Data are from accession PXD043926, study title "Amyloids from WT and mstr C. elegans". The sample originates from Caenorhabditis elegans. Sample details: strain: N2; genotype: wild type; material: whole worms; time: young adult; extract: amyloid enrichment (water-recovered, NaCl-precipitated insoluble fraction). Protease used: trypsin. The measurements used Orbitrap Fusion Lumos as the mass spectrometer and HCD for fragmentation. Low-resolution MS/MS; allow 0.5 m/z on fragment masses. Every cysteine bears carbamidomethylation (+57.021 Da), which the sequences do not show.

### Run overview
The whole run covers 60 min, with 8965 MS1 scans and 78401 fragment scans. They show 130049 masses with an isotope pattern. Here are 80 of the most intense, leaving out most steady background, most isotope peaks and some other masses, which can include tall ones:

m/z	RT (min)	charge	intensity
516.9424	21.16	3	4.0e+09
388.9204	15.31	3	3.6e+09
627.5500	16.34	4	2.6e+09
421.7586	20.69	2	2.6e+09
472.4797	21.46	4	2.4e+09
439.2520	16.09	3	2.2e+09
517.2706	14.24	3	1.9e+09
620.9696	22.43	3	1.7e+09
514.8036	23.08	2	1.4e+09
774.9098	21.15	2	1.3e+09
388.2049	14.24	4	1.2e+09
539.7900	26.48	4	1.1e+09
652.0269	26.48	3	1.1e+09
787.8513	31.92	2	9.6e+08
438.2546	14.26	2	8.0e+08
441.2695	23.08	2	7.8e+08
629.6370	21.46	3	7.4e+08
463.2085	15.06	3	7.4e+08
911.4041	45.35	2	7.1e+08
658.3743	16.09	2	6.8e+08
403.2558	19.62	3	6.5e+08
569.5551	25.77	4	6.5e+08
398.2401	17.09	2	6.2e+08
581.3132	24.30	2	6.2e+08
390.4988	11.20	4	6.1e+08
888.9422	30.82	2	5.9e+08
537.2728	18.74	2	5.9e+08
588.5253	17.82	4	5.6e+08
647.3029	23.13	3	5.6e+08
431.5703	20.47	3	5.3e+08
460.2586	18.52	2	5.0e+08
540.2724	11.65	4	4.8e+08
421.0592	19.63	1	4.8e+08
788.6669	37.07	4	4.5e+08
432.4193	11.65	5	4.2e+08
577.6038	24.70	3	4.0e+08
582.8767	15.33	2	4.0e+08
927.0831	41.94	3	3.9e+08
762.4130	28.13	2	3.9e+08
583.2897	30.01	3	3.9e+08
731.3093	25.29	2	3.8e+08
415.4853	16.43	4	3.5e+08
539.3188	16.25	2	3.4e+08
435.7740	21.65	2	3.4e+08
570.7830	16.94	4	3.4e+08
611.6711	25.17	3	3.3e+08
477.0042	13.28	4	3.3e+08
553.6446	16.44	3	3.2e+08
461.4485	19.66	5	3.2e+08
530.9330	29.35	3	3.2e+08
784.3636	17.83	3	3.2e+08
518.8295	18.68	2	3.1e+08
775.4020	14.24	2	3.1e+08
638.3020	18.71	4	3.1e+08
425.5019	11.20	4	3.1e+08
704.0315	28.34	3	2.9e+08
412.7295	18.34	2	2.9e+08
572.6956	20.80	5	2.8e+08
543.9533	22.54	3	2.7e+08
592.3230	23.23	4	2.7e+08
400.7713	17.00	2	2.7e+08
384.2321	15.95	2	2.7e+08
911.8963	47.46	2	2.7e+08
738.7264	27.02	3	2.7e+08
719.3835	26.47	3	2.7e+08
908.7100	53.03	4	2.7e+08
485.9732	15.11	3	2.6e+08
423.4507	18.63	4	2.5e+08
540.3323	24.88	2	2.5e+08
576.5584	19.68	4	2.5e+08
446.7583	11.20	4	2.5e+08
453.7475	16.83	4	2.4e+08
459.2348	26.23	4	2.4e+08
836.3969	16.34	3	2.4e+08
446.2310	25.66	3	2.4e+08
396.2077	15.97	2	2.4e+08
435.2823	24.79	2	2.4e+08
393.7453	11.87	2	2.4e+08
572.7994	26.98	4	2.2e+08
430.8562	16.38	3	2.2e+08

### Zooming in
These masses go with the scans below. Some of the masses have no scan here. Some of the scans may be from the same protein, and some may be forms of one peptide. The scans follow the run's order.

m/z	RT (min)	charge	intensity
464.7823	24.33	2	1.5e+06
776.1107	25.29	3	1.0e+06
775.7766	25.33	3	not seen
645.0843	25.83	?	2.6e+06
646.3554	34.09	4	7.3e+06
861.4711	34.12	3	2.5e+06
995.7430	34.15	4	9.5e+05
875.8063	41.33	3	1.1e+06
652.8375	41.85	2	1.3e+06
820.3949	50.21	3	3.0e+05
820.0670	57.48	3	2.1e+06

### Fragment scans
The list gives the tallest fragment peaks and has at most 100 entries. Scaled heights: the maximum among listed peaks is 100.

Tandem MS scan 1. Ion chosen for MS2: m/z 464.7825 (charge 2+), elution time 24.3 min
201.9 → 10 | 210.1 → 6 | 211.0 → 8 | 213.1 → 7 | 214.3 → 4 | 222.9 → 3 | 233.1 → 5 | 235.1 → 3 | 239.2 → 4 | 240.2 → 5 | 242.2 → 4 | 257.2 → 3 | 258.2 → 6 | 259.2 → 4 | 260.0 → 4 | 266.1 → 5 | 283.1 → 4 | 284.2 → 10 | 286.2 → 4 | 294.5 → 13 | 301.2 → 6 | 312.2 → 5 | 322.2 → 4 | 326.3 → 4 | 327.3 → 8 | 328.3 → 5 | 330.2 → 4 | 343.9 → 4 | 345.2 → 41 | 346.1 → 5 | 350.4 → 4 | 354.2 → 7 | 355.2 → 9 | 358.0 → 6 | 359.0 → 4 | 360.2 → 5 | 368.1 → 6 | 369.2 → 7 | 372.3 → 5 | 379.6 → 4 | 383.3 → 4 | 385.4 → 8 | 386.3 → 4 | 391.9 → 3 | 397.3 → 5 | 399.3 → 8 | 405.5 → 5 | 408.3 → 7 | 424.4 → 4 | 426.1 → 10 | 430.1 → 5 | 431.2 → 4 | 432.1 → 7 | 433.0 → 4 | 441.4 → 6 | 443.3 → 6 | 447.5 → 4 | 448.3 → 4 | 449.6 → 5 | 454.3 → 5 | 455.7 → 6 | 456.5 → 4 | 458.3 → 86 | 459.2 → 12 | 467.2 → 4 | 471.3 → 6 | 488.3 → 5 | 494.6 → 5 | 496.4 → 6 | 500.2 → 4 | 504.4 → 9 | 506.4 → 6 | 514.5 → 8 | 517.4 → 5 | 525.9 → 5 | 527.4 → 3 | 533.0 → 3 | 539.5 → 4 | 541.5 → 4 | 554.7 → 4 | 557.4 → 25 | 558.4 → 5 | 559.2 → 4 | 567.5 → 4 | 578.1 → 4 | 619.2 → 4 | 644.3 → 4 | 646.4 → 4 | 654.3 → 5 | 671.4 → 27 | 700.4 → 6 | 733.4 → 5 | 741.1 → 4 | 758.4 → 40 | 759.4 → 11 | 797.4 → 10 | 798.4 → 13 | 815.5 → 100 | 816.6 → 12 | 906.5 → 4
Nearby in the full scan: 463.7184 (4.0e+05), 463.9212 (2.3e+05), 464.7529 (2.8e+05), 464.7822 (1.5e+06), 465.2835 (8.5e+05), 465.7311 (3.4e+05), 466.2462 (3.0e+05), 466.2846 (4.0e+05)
Putative peptide: LGSNVLGIR
Match confidence: near certain
Source protein: Rootletin-like coiled-coil domain-containing protein (lfi-1, A0A5E4LWV7)
Peak annotations:
mz,ion
240.2,b3-H2O+
258.2,b3+
345.2,y3+
354.2,b4-H2O+
355.2,b4-NH3+
399.3,y8-H2O++
454.3,b5-NH3+
458.3,y4+
459.2,y4+ M+1
471.3,b5+
557.4,y5+
558.4,y5+ M+1
671.4,y6+
758.4,y7+
759.4,y7+ M+1
797.4,y8-H2O+
798.4,y8-NH3+
815.5,y8+
816.6,y8+ M+1

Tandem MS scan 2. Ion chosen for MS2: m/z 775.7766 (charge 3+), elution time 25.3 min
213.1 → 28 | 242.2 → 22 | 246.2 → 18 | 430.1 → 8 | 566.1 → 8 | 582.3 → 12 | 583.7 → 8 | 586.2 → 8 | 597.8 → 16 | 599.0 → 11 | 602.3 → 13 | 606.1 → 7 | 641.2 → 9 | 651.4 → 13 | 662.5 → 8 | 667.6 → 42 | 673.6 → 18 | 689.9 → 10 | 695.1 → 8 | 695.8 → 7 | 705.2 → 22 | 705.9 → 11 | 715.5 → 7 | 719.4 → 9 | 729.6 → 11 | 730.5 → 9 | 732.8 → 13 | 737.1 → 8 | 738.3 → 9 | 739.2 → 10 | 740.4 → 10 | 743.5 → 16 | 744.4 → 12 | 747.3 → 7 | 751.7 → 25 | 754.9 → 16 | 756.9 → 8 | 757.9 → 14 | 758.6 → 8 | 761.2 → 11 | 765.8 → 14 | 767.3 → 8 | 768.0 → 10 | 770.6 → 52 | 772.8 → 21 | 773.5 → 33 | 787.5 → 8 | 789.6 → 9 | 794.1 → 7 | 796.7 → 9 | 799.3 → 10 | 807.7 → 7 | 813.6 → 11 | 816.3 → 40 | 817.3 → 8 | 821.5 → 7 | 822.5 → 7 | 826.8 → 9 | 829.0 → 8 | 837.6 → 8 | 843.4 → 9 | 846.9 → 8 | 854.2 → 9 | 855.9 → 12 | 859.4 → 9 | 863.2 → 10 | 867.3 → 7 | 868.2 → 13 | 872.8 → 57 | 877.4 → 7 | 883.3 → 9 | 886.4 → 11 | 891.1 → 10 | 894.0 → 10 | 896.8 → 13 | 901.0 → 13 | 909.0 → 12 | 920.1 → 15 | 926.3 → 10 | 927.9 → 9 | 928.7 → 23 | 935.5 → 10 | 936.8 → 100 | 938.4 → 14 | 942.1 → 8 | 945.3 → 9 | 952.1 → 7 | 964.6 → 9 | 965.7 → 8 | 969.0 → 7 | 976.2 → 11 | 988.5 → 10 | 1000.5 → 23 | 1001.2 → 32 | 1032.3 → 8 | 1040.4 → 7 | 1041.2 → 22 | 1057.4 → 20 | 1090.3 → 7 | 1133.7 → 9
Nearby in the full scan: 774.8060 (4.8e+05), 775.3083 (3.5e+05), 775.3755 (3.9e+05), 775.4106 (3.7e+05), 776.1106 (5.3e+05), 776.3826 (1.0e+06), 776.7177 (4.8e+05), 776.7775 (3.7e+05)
Putative peptide: VLLKQLTALGSRPSGSDNLEVK
Match confidence: near certain
Source protein: Putative endoplasmic reticulum metallopeptidase 1-A (B0495.7, Q09216)
Peak annotations:
mz,ion
213.1,b2+
246.2,y2+
582.3,b5+ or y17+++
602.3,y5+
641.2,b12++
667.6,y19+++
673.6,y13++
816.3,y16++
843.4,y8-H2O+
872.8,y17++
936.8,y18++
976.2,b19++
1000.5,y19++
1057.4,y20++
1090.3,b21++

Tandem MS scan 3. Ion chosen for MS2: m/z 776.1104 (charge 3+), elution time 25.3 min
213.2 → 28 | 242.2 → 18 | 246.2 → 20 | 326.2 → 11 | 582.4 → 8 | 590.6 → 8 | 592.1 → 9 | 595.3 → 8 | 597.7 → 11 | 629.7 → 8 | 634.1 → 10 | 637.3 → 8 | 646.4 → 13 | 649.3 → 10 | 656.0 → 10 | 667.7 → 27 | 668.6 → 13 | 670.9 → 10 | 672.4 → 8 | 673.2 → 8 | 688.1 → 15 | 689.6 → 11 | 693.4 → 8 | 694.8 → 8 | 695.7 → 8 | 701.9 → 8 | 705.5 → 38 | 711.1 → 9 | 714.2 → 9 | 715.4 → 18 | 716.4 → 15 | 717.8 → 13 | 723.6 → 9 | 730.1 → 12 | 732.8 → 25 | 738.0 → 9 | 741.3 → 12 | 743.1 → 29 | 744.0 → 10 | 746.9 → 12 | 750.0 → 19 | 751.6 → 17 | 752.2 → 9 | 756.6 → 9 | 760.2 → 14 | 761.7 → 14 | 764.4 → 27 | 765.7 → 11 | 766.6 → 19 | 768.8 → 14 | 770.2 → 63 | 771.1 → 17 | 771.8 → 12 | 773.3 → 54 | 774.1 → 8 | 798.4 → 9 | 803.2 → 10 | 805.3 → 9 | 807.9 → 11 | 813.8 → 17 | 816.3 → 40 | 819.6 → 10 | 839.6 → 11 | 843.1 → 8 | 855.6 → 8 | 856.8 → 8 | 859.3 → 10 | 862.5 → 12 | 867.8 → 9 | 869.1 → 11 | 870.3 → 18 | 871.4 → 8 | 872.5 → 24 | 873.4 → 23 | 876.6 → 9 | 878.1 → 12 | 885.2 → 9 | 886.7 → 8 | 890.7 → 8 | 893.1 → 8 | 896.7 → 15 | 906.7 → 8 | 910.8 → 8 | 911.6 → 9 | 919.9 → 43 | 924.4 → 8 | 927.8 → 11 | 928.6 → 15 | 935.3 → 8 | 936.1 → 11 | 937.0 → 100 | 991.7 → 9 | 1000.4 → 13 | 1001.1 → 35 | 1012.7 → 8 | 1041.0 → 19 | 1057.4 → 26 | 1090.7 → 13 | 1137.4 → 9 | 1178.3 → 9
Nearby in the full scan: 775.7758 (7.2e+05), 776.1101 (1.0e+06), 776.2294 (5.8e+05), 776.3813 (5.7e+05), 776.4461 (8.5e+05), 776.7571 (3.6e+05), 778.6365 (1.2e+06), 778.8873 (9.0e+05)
Compared with scan 2, the neutral mass is about 1.00 Da heavier. The peaks in common include that scan's b2+, b21++, y2+, y16++ and y18++.
Putative peptide: VLLKQLTALGSRPSGSDN[+0.9840]LEVK
Match confidence: toss-up
Competing matches: VLLKQLTALGSRPSGSDNLEVK via the M+1 peak (long shot)
Source protein: Putative endoplasmic reticulum metallopeptidase 1-A (B0495.7, Q09216)
Peak annotations (best match):
mz,ion
213.2,b2+
246.2,y2+
326.2,b3+
582.4,b5+
689.6,b13++
705.5,y20+++
761.7,b15++
770.2,precursor-H2O+++
805.3,y7+
816.3,y16++
862.5,y8+
919.9,b18++
937.0,y18++
1001.1,y19++
1041.0,b20++
1090.7,b21++

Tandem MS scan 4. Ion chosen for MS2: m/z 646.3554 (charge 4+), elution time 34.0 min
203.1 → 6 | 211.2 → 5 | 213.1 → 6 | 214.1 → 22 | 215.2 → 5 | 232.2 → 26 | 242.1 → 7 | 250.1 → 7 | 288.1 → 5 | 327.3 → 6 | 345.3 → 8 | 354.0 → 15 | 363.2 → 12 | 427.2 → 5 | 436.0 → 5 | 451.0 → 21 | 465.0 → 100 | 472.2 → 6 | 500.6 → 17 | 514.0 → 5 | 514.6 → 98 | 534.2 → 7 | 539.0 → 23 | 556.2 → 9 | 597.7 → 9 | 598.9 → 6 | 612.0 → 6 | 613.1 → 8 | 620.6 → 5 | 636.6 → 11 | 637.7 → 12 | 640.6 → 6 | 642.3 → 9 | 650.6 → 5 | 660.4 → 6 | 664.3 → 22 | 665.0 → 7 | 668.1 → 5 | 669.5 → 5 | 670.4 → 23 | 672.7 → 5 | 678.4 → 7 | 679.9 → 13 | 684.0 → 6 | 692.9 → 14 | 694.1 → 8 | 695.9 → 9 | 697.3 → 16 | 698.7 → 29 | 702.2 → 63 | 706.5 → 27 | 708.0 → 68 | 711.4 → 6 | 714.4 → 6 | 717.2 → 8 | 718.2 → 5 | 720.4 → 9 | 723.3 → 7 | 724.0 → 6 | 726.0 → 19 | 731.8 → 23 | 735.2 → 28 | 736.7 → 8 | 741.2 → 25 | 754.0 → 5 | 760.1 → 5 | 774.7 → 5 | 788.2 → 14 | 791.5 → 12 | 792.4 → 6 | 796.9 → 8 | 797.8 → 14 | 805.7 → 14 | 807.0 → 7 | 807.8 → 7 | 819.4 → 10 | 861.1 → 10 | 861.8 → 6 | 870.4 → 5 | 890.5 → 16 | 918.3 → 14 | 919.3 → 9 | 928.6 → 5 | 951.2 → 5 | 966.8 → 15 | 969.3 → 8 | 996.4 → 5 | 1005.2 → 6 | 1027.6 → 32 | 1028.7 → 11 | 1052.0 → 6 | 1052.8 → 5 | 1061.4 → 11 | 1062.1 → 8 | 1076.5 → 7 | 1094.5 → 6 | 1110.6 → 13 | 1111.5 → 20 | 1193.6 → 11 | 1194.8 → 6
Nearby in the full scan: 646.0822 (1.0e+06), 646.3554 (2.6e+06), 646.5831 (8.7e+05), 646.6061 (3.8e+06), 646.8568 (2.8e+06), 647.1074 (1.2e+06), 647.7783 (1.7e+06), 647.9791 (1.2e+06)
Putative peptide: KGPAPLNLHVPAYSFKDATIVIGSS
Match confidence: near certain
Source protein: Cytochrome b-c1 complex subunit Rieske, mitochondrial (isp-1, O44512)
Peak annotations:
mz,ion
250.1,y3+
354.0,b4+
363.2,y4+
451.0,b5+
465.0,b9++
514.6,b10++
678.4,b7+
679.9,b13++
708.0,b20+++
723.3,b14++
791.5,b8+ or b23-H2O+++
796.9,b15++
861.1,b16++
918.3,b17++
1027.6,b10+
1028.7,b10+ M+1
1061.4,b20++
1110.6,b21++

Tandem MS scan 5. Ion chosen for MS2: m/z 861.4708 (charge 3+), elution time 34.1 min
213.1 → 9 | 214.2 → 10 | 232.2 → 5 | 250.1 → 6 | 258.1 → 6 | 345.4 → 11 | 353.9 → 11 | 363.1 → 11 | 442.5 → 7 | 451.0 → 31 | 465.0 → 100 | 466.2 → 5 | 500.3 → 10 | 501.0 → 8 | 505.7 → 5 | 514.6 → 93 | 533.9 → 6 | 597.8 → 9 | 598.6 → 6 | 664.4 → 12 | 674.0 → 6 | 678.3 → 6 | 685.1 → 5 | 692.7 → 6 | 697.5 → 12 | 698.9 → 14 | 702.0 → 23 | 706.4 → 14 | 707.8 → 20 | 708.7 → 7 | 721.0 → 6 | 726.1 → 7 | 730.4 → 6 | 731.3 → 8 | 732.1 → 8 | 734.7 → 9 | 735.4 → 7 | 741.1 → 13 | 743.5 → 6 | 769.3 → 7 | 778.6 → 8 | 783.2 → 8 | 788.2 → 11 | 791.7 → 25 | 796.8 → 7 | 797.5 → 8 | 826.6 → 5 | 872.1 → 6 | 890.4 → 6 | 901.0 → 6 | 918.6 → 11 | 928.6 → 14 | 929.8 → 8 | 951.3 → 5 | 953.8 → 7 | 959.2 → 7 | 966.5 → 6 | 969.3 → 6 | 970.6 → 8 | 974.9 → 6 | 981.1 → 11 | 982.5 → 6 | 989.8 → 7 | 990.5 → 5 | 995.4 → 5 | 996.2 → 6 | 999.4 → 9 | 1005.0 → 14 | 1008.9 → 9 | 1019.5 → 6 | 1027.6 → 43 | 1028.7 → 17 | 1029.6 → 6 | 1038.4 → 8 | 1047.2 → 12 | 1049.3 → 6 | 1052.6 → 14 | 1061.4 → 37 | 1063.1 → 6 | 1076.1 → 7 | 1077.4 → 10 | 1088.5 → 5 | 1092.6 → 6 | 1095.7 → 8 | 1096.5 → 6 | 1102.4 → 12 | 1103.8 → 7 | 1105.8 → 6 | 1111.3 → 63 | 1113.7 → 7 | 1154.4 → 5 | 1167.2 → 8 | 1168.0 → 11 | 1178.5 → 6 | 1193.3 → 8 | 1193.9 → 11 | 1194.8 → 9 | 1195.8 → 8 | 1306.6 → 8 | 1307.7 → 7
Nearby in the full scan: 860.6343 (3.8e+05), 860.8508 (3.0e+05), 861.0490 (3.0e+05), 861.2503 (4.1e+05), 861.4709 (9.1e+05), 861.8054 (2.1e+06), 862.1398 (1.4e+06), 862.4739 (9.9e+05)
Same neutral mass as scan 4, at another charge and at about the same time. Recurring here: scan 4's b9++, b10+, b10++, b17++, b20++, b20+++, y3+ and y4+.
Putative peptide: KGPAPLNLHVPAYSFKDATIVIGSS
Match confidence: near certain
Source protein: Cytochrome b-c1 complex subunit Rieske, mitochondrial (isp-1, O44512)
Peak annotations:
mz,ion
250.1,y3+
363.1,y4+
451.0,b5+
465.0,b9++
514.6,b10++
678.3,b7+
707.8,b20+++
918.6,b17++
928.6,b9+
990.5,y10+
1005.0,b19++
1027.6,b10+
1028.7,b10+ M+1
1061.4,b20++
1167.2,b22++

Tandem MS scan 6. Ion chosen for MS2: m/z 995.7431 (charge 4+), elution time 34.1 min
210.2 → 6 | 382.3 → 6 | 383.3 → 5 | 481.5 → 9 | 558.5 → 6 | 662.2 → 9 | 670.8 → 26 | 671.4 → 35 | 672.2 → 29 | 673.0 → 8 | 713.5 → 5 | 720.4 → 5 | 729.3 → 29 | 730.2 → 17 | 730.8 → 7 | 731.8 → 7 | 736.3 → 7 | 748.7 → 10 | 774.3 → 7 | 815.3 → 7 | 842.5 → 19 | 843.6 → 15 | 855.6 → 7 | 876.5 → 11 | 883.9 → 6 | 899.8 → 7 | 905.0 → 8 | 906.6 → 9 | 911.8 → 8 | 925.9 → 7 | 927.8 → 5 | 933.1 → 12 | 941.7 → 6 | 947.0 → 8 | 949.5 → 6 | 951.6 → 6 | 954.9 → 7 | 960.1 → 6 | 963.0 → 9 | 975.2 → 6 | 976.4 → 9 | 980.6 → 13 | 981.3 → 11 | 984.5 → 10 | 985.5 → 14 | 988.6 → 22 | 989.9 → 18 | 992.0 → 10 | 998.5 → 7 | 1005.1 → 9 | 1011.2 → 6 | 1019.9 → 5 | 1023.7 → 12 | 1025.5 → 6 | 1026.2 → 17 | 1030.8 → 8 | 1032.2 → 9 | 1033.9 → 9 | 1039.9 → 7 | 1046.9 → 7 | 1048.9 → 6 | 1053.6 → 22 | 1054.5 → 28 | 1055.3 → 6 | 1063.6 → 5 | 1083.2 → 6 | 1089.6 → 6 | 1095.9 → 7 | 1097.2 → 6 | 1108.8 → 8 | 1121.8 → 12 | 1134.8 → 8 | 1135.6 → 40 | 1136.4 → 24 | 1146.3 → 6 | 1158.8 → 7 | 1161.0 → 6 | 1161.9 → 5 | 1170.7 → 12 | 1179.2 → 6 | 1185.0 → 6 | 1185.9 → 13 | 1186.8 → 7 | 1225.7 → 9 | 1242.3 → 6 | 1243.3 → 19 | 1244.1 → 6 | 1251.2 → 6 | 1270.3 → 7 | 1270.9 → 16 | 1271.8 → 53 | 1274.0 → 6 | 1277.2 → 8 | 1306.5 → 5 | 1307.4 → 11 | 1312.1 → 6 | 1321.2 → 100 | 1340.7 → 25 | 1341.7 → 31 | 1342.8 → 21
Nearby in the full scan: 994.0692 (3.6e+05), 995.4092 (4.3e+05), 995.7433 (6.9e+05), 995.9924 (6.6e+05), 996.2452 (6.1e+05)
Putative peptide: FQSSANRVINFHTFVDGGAGYVDGVPGGTSVIGGGPSAQR via the M+1 peak
Match confidence: toss-up
Competing matches: FQSSANRVIN[+0.9840]FHTFVDGGAGYVDGVPGGTSVIGGGPSAQR (long shot); FQSSAN[+0.9840]RVINFHTFVDGGAGYVDGVPGGTSVIGGGPSAQR (long shot)
Source protein: Rootletin-like coiled-coil domain-containing protein (lfi-1, A0A5E4LWV7)
Peak annotations (best match):
mz,ion
729.3,y8+
730.2,y8+ M+1
774.3,b7-NH3+
842.5,y9+
985.5,b9-H2O+
1053.6,b20++
1225.7,y14-H2O+
1242.3,b23++
1270.9,b24++
1340.7,y15+

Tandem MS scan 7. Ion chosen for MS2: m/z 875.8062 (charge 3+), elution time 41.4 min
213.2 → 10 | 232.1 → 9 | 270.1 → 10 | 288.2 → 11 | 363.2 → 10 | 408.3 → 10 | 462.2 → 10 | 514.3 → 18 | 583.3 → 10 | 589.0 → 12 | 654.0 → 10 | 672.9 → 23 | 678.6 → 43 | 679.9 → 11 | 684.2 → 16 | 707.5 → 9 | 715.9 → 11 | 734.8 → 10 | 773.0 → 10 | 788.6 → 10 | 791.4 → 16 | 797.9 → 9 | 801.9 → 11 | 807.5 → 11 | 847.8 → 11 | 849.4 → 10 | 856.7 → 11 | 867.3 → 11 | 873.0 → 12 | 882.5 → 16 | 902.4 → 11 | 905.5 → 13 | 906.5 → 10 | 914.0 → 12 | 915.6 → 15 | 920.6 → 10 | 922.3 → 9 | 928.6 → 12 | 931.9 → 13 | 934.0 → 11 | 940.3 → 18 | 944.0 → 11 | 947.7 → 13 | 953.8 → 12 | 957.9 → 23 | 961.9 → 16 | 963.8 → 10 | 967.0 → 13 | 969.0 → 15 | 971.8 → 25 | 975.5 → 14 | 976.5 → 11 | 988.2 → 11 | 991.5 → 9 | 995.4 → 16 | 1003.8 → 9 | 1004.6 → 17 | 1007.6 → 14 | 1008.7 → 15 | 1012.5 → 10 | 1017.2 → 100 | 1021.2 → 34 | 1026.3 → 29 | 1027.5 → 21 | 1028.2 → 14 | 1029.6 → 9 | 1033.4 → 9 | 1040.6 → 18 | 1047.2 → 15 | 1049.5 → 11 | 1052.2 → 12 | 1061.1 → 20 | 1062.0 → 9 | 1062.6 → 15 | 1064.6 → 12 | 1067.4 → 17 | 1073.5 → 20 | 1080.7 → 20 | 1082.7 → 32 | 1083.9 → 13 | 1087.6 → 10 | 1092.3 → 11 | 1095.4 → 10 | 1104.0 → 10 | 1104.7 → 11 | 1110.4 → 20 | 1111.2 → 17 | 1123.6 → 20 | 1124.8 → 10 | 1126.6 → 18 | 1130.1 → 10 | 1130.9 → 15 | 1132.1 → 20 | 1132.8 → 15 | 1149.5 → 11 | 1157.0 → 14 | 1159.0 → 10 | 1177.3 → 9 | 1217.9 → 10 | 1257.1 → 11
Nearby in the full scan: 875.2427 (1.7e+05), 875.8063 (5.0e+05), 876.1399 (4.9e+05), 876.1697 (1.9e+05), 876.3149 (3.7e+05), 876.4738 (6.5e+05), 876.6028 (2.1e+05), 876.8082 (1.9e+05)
Against scan 4, the neutral mass is about 43.00 Da heavier. Shared peaks include that scan's b10++, b13++ and y4+. Moved by the same mass, divided by the ion's charge: scan 4's b16++ to 882.5, b17++ to 940.3, b20++ to 1082.7, b21++ to 1132.1.
Putative peptide: KGPAPLNLHVPAYSFK[+43.0058]DATIVIGSS
Match confidence: very likely
Source protein: Cytochrome b-c1 complex subunit Rieske, mitochondrial (isp-1, O44512)
Peak annotations:
mz,ion
363.2,y4+
462.2,y5+
514.3,b10++
678.6,b7+ or b19-H2O+++
679.9,b13++
715.9,y13++
791.4,b8+
849.4,y16++
882.5,b16++
928.6,b9+
940.3,b17++
975.5,b18++
1017.2,b19-H2O++
1026.3,b19++
1033.4,y10+
1082.7,b20++
1132.1,b21++

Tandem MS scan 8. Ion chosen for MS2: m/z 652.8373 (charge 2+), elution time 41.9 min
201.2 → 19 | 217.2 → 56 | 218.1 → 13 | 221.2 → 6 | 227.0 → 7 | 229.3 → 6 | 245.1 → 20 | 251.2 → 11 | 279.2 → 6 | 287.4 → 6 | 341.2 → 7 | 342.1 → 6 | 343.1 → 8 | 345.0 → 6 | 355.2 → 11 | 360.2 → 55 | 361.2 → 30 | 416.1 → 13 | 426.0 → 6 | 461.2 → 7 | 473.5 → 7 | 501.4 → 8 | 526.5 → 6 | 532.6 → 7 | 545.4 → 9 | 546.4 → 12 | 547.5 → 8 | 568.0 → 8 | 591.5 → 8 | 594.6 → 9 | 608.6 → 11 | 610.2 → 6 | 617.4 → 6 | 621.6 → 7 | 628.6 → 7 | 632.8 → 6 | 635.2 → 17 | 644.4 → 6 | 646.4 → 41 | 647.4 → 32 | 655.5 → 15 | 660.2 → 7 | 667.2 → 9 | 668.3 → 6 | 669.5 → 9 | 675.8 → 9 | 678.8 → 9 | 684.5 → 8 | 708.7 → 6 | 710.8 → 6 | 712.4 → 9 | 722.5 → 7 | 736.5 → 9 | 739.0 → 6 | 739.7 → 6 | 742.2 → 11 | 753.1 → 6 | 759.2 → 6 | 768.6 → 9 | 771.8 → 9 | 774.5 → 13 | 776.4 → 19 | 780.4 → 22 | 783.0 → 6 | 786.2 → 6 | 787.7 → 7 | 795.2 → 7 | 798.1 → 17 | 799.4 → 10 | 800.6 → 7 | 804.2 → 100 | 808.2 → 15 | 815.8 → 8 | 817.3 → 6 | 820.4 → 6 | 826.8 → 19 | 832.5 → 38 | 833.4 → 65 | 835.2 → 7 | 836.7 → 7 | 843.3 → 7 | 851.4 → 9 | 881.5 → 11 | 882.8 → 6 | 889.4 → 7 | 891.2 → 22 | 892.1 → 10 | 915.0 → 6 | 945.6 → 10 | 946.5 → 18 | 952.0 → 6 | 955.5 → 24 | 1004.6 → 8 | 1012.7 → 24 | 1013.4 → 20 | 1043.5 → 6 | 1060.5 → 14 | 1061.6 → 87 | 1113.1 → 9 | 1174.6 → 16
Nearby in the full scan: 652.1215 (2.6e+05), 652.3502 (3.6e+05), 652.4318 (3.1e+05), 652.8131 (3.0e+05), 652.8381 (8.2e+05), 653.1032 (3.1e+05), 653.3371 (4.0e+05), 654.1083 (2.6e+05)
Putative peptide: MLDLWTELQR
Match confidence: near certain
Source protein: Rootletin-like coiled-coil domain-containing protein (lfi-1, A0A5E4LWV7)
Peak annotations:
mz,ion
217.2,a2+
227.0,b2-H2O+
245.1,b2+
360.2,b3+
545.4,y4+
646.4,y5+
832.5,y6+
889.4,b7+
945.6,y7+
1043.5,y8-NH3+
1060.5,y8+

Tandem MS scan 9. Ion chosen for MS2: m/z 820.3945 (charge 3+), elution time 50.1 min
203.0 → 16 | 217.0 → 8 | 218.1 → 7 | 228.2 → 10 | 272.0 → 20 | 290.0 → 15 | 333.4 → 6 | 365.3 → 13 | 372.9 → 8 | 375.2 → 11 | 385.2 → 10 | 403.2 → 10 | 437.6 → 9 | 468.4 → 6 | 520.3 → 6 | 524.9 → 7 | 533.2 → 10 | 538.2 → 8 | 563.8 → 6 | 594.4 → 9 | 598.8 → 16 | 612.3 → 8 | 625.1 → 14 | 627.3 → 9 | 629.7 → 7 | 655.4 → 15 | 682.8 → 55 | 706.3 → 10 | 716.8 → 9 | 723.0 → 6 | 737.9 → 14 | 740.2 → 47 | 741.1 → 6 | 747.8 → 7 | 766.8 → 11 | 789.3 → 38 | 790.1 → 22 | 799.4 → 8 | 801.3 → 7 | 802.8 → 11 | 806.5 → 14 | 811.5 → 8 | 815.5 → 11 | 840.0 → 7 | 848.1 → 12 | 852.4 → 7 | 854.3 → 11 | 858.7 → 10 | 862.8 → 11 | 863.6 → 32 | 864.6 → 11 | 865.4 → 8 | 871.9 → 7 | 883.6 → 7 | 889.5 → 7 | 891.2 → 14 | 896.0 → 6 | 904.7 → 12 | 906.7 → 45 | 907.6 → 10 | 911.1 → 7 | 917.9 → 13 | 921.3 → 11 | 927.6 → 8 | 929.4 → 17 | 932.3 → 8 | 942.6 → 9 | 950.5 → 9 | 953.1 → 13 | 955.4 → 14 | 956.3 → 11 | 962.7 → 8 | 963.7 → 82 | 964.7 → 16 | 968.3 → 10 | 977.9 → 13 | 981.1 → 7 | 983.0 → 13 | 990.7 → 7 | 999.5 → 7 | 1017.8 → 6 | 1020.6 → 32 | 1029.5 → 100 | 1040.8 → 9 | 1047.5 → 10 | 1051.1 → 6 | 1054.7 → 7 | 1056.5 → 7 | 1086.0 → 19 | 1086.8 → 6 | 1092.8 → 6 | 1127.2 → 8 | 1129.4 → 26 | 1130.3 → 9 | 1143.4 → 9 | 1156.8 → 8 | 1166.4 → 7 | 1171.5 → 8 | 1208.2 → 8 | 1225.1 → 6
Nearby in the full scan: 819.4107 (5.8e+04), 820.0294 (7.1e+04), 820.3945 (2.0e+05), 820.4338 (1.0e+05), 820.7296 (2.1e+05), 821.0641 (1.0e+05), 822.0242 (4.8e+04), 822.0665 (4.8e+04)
Putative peptide: AMSIMNSFVN[+0.9840]DVFERIAAEASR
Match confidence: very likely
Source protein: Histone H2B 1 (his-11, P04255) (or a close relative)
Peak annotations:
mz,ion
203.0,b2+
272.0,b3-H2O+
290.0,b3+
333.4,y3+
375.2,a4+
385.2,b4-H2O+
403.2,b4+
533.2,y5+
625.1,y11++
682.8,y12++
740.2,y13++
789.3,y14++
862.8,y15++ or b15-H2O++
865.4,b8-NH3+
871.9,b15++
906.7,y16++
963.7,y17++
999.5,b18++
1029.5,y18++
1086.0,y19++
1129.4,y20++
1143.4,b21++

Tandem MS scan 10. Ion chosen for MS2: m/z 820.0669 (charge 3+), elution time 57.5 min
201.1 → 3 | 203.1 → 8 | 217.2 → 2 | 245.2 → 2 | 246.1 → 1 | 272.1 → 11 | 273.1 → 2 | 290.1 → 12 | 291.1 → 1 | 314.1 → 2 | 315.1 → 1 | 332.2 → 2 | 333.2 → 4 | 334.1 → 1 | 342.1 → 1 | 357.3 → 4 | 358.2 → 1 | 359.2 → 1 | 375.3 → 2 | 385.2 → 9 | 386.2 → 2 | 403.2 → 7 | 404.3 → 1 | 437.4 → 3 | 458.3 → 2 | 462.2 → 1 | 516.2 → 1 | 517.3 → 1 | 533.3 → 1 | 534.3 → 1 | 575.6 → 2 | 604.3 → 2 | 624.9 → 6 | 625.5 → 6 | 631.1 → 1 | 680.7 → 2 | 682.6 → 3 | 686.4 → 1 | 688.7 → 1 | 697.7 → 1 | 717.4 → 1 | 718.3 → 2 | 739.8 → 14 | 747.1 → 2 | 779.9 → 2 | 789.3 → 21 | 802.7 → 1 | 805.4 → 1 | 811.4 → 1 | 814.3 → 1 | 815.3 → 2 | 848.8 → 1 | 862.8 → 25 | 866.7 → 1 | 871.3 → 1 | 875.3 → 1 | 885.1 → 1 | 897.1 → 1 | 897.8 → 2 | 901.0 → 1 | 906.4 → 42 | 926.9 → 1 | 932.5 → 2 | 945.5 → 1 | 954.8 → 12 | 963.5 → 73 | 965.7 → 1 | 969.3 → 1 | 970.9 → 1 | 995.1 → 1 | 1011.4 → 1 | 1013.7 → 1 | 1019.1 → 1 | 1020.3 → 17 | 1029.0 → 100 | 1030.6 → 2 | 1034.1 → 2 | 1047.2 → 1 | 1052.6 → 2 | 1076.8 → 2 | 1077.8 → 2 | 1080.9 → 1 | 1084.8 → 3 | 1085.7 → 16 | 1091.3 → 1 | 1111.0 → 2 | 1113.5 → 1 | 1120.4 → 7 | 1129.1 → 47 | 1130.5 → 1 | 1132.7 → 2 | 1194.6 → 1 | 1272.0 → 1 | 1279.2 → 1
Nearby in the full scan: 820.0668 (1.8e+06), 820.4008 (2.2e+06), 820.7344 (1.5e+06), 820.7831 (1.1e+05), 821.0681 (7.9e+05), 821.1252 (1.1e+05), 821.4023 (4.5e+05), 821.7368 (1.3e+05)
Compared with scan 9, this peptide measures about 0.98 Da lighter. Recurring here: that scan's b4+, y3+, y11++, y12++, y13++, y14++, y16++ and y20++.
Putative peptide: AMSIMNSFVNDVFERIAAEASR
Match confidence: near certain
Source protein: Histone H2B 1 (his-11, P04255) (or a close relative)
Peak annotations:
mz,ion
203.1,b2+
272.1,b3-H2O+
290.1,b3+
333.2,y3+
375.3,a4+
385.2,b4-H2O+
386.2,b4-H2O+ M+1
403.2,b4+
404.3,b4+ M+1
437.4,y8++
624.9,y11++
682.6,y12++
739.8,y13++
789.3,y14++
862.8,y15++ or b15-H2O++
906.4,y16++
954.8,b17-H2O++ or y17-NH3++
1020.3,y18-NH3++
1029.0,y18++
1129.1,y20++

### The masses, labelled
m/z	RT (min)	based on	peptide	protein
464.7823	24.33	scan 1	LGSNVLGIR	lfi-1
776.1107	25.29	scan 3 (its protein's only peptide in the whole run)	VLLKQLTALGSRPSGSDN[+0.9840]LEVK (uncertain)	B0495.7 (rests on one peptide)
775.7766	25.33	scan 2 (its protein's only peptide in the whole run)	VLLKQLTALGSRPSGSDNLEVK	B0495.7 (rests on one peptide)
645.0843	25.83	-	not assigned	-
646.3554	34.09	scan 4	KGPAPLNLHVPAYSFKDATIVIGSS	isp-1
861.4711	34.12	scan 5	KGPAPLNLHVPAYSFKDATIVIGSS	isp-1
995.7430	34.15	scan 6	FQSSANRVINFHTFVDGGAGYVDGVPGGTSVIGGGPSAQR via the M+1 peak (uncertain)	lfi-1
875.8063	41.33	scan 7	KGPAPLNLHVPAYSFK[+43.0058]DATIVIGSS	isp-1
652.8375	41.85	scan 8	MLDLWTELQR	lfi-1
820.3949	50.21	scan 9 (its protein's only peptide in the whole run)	AMSIMNSFVN[+0.9840]DVFERIAAEASR	his-11 (or a close relative) (rests on one peptide)
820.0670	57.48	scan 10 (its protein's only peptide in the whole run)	AMSIMNSFVNDVFERIAAEASR	his-11 (or a close relative) (rests on one peptide)

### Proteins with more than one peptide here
- Scans 1, 6 and 8: 3 peptides of Rootletin-like coiled-coil domain-containing protein (lfi-1, A0A5E4LWV7). These scans cover residues 400-409, 1611-1650 and 2247-2255 of its 2401 residues.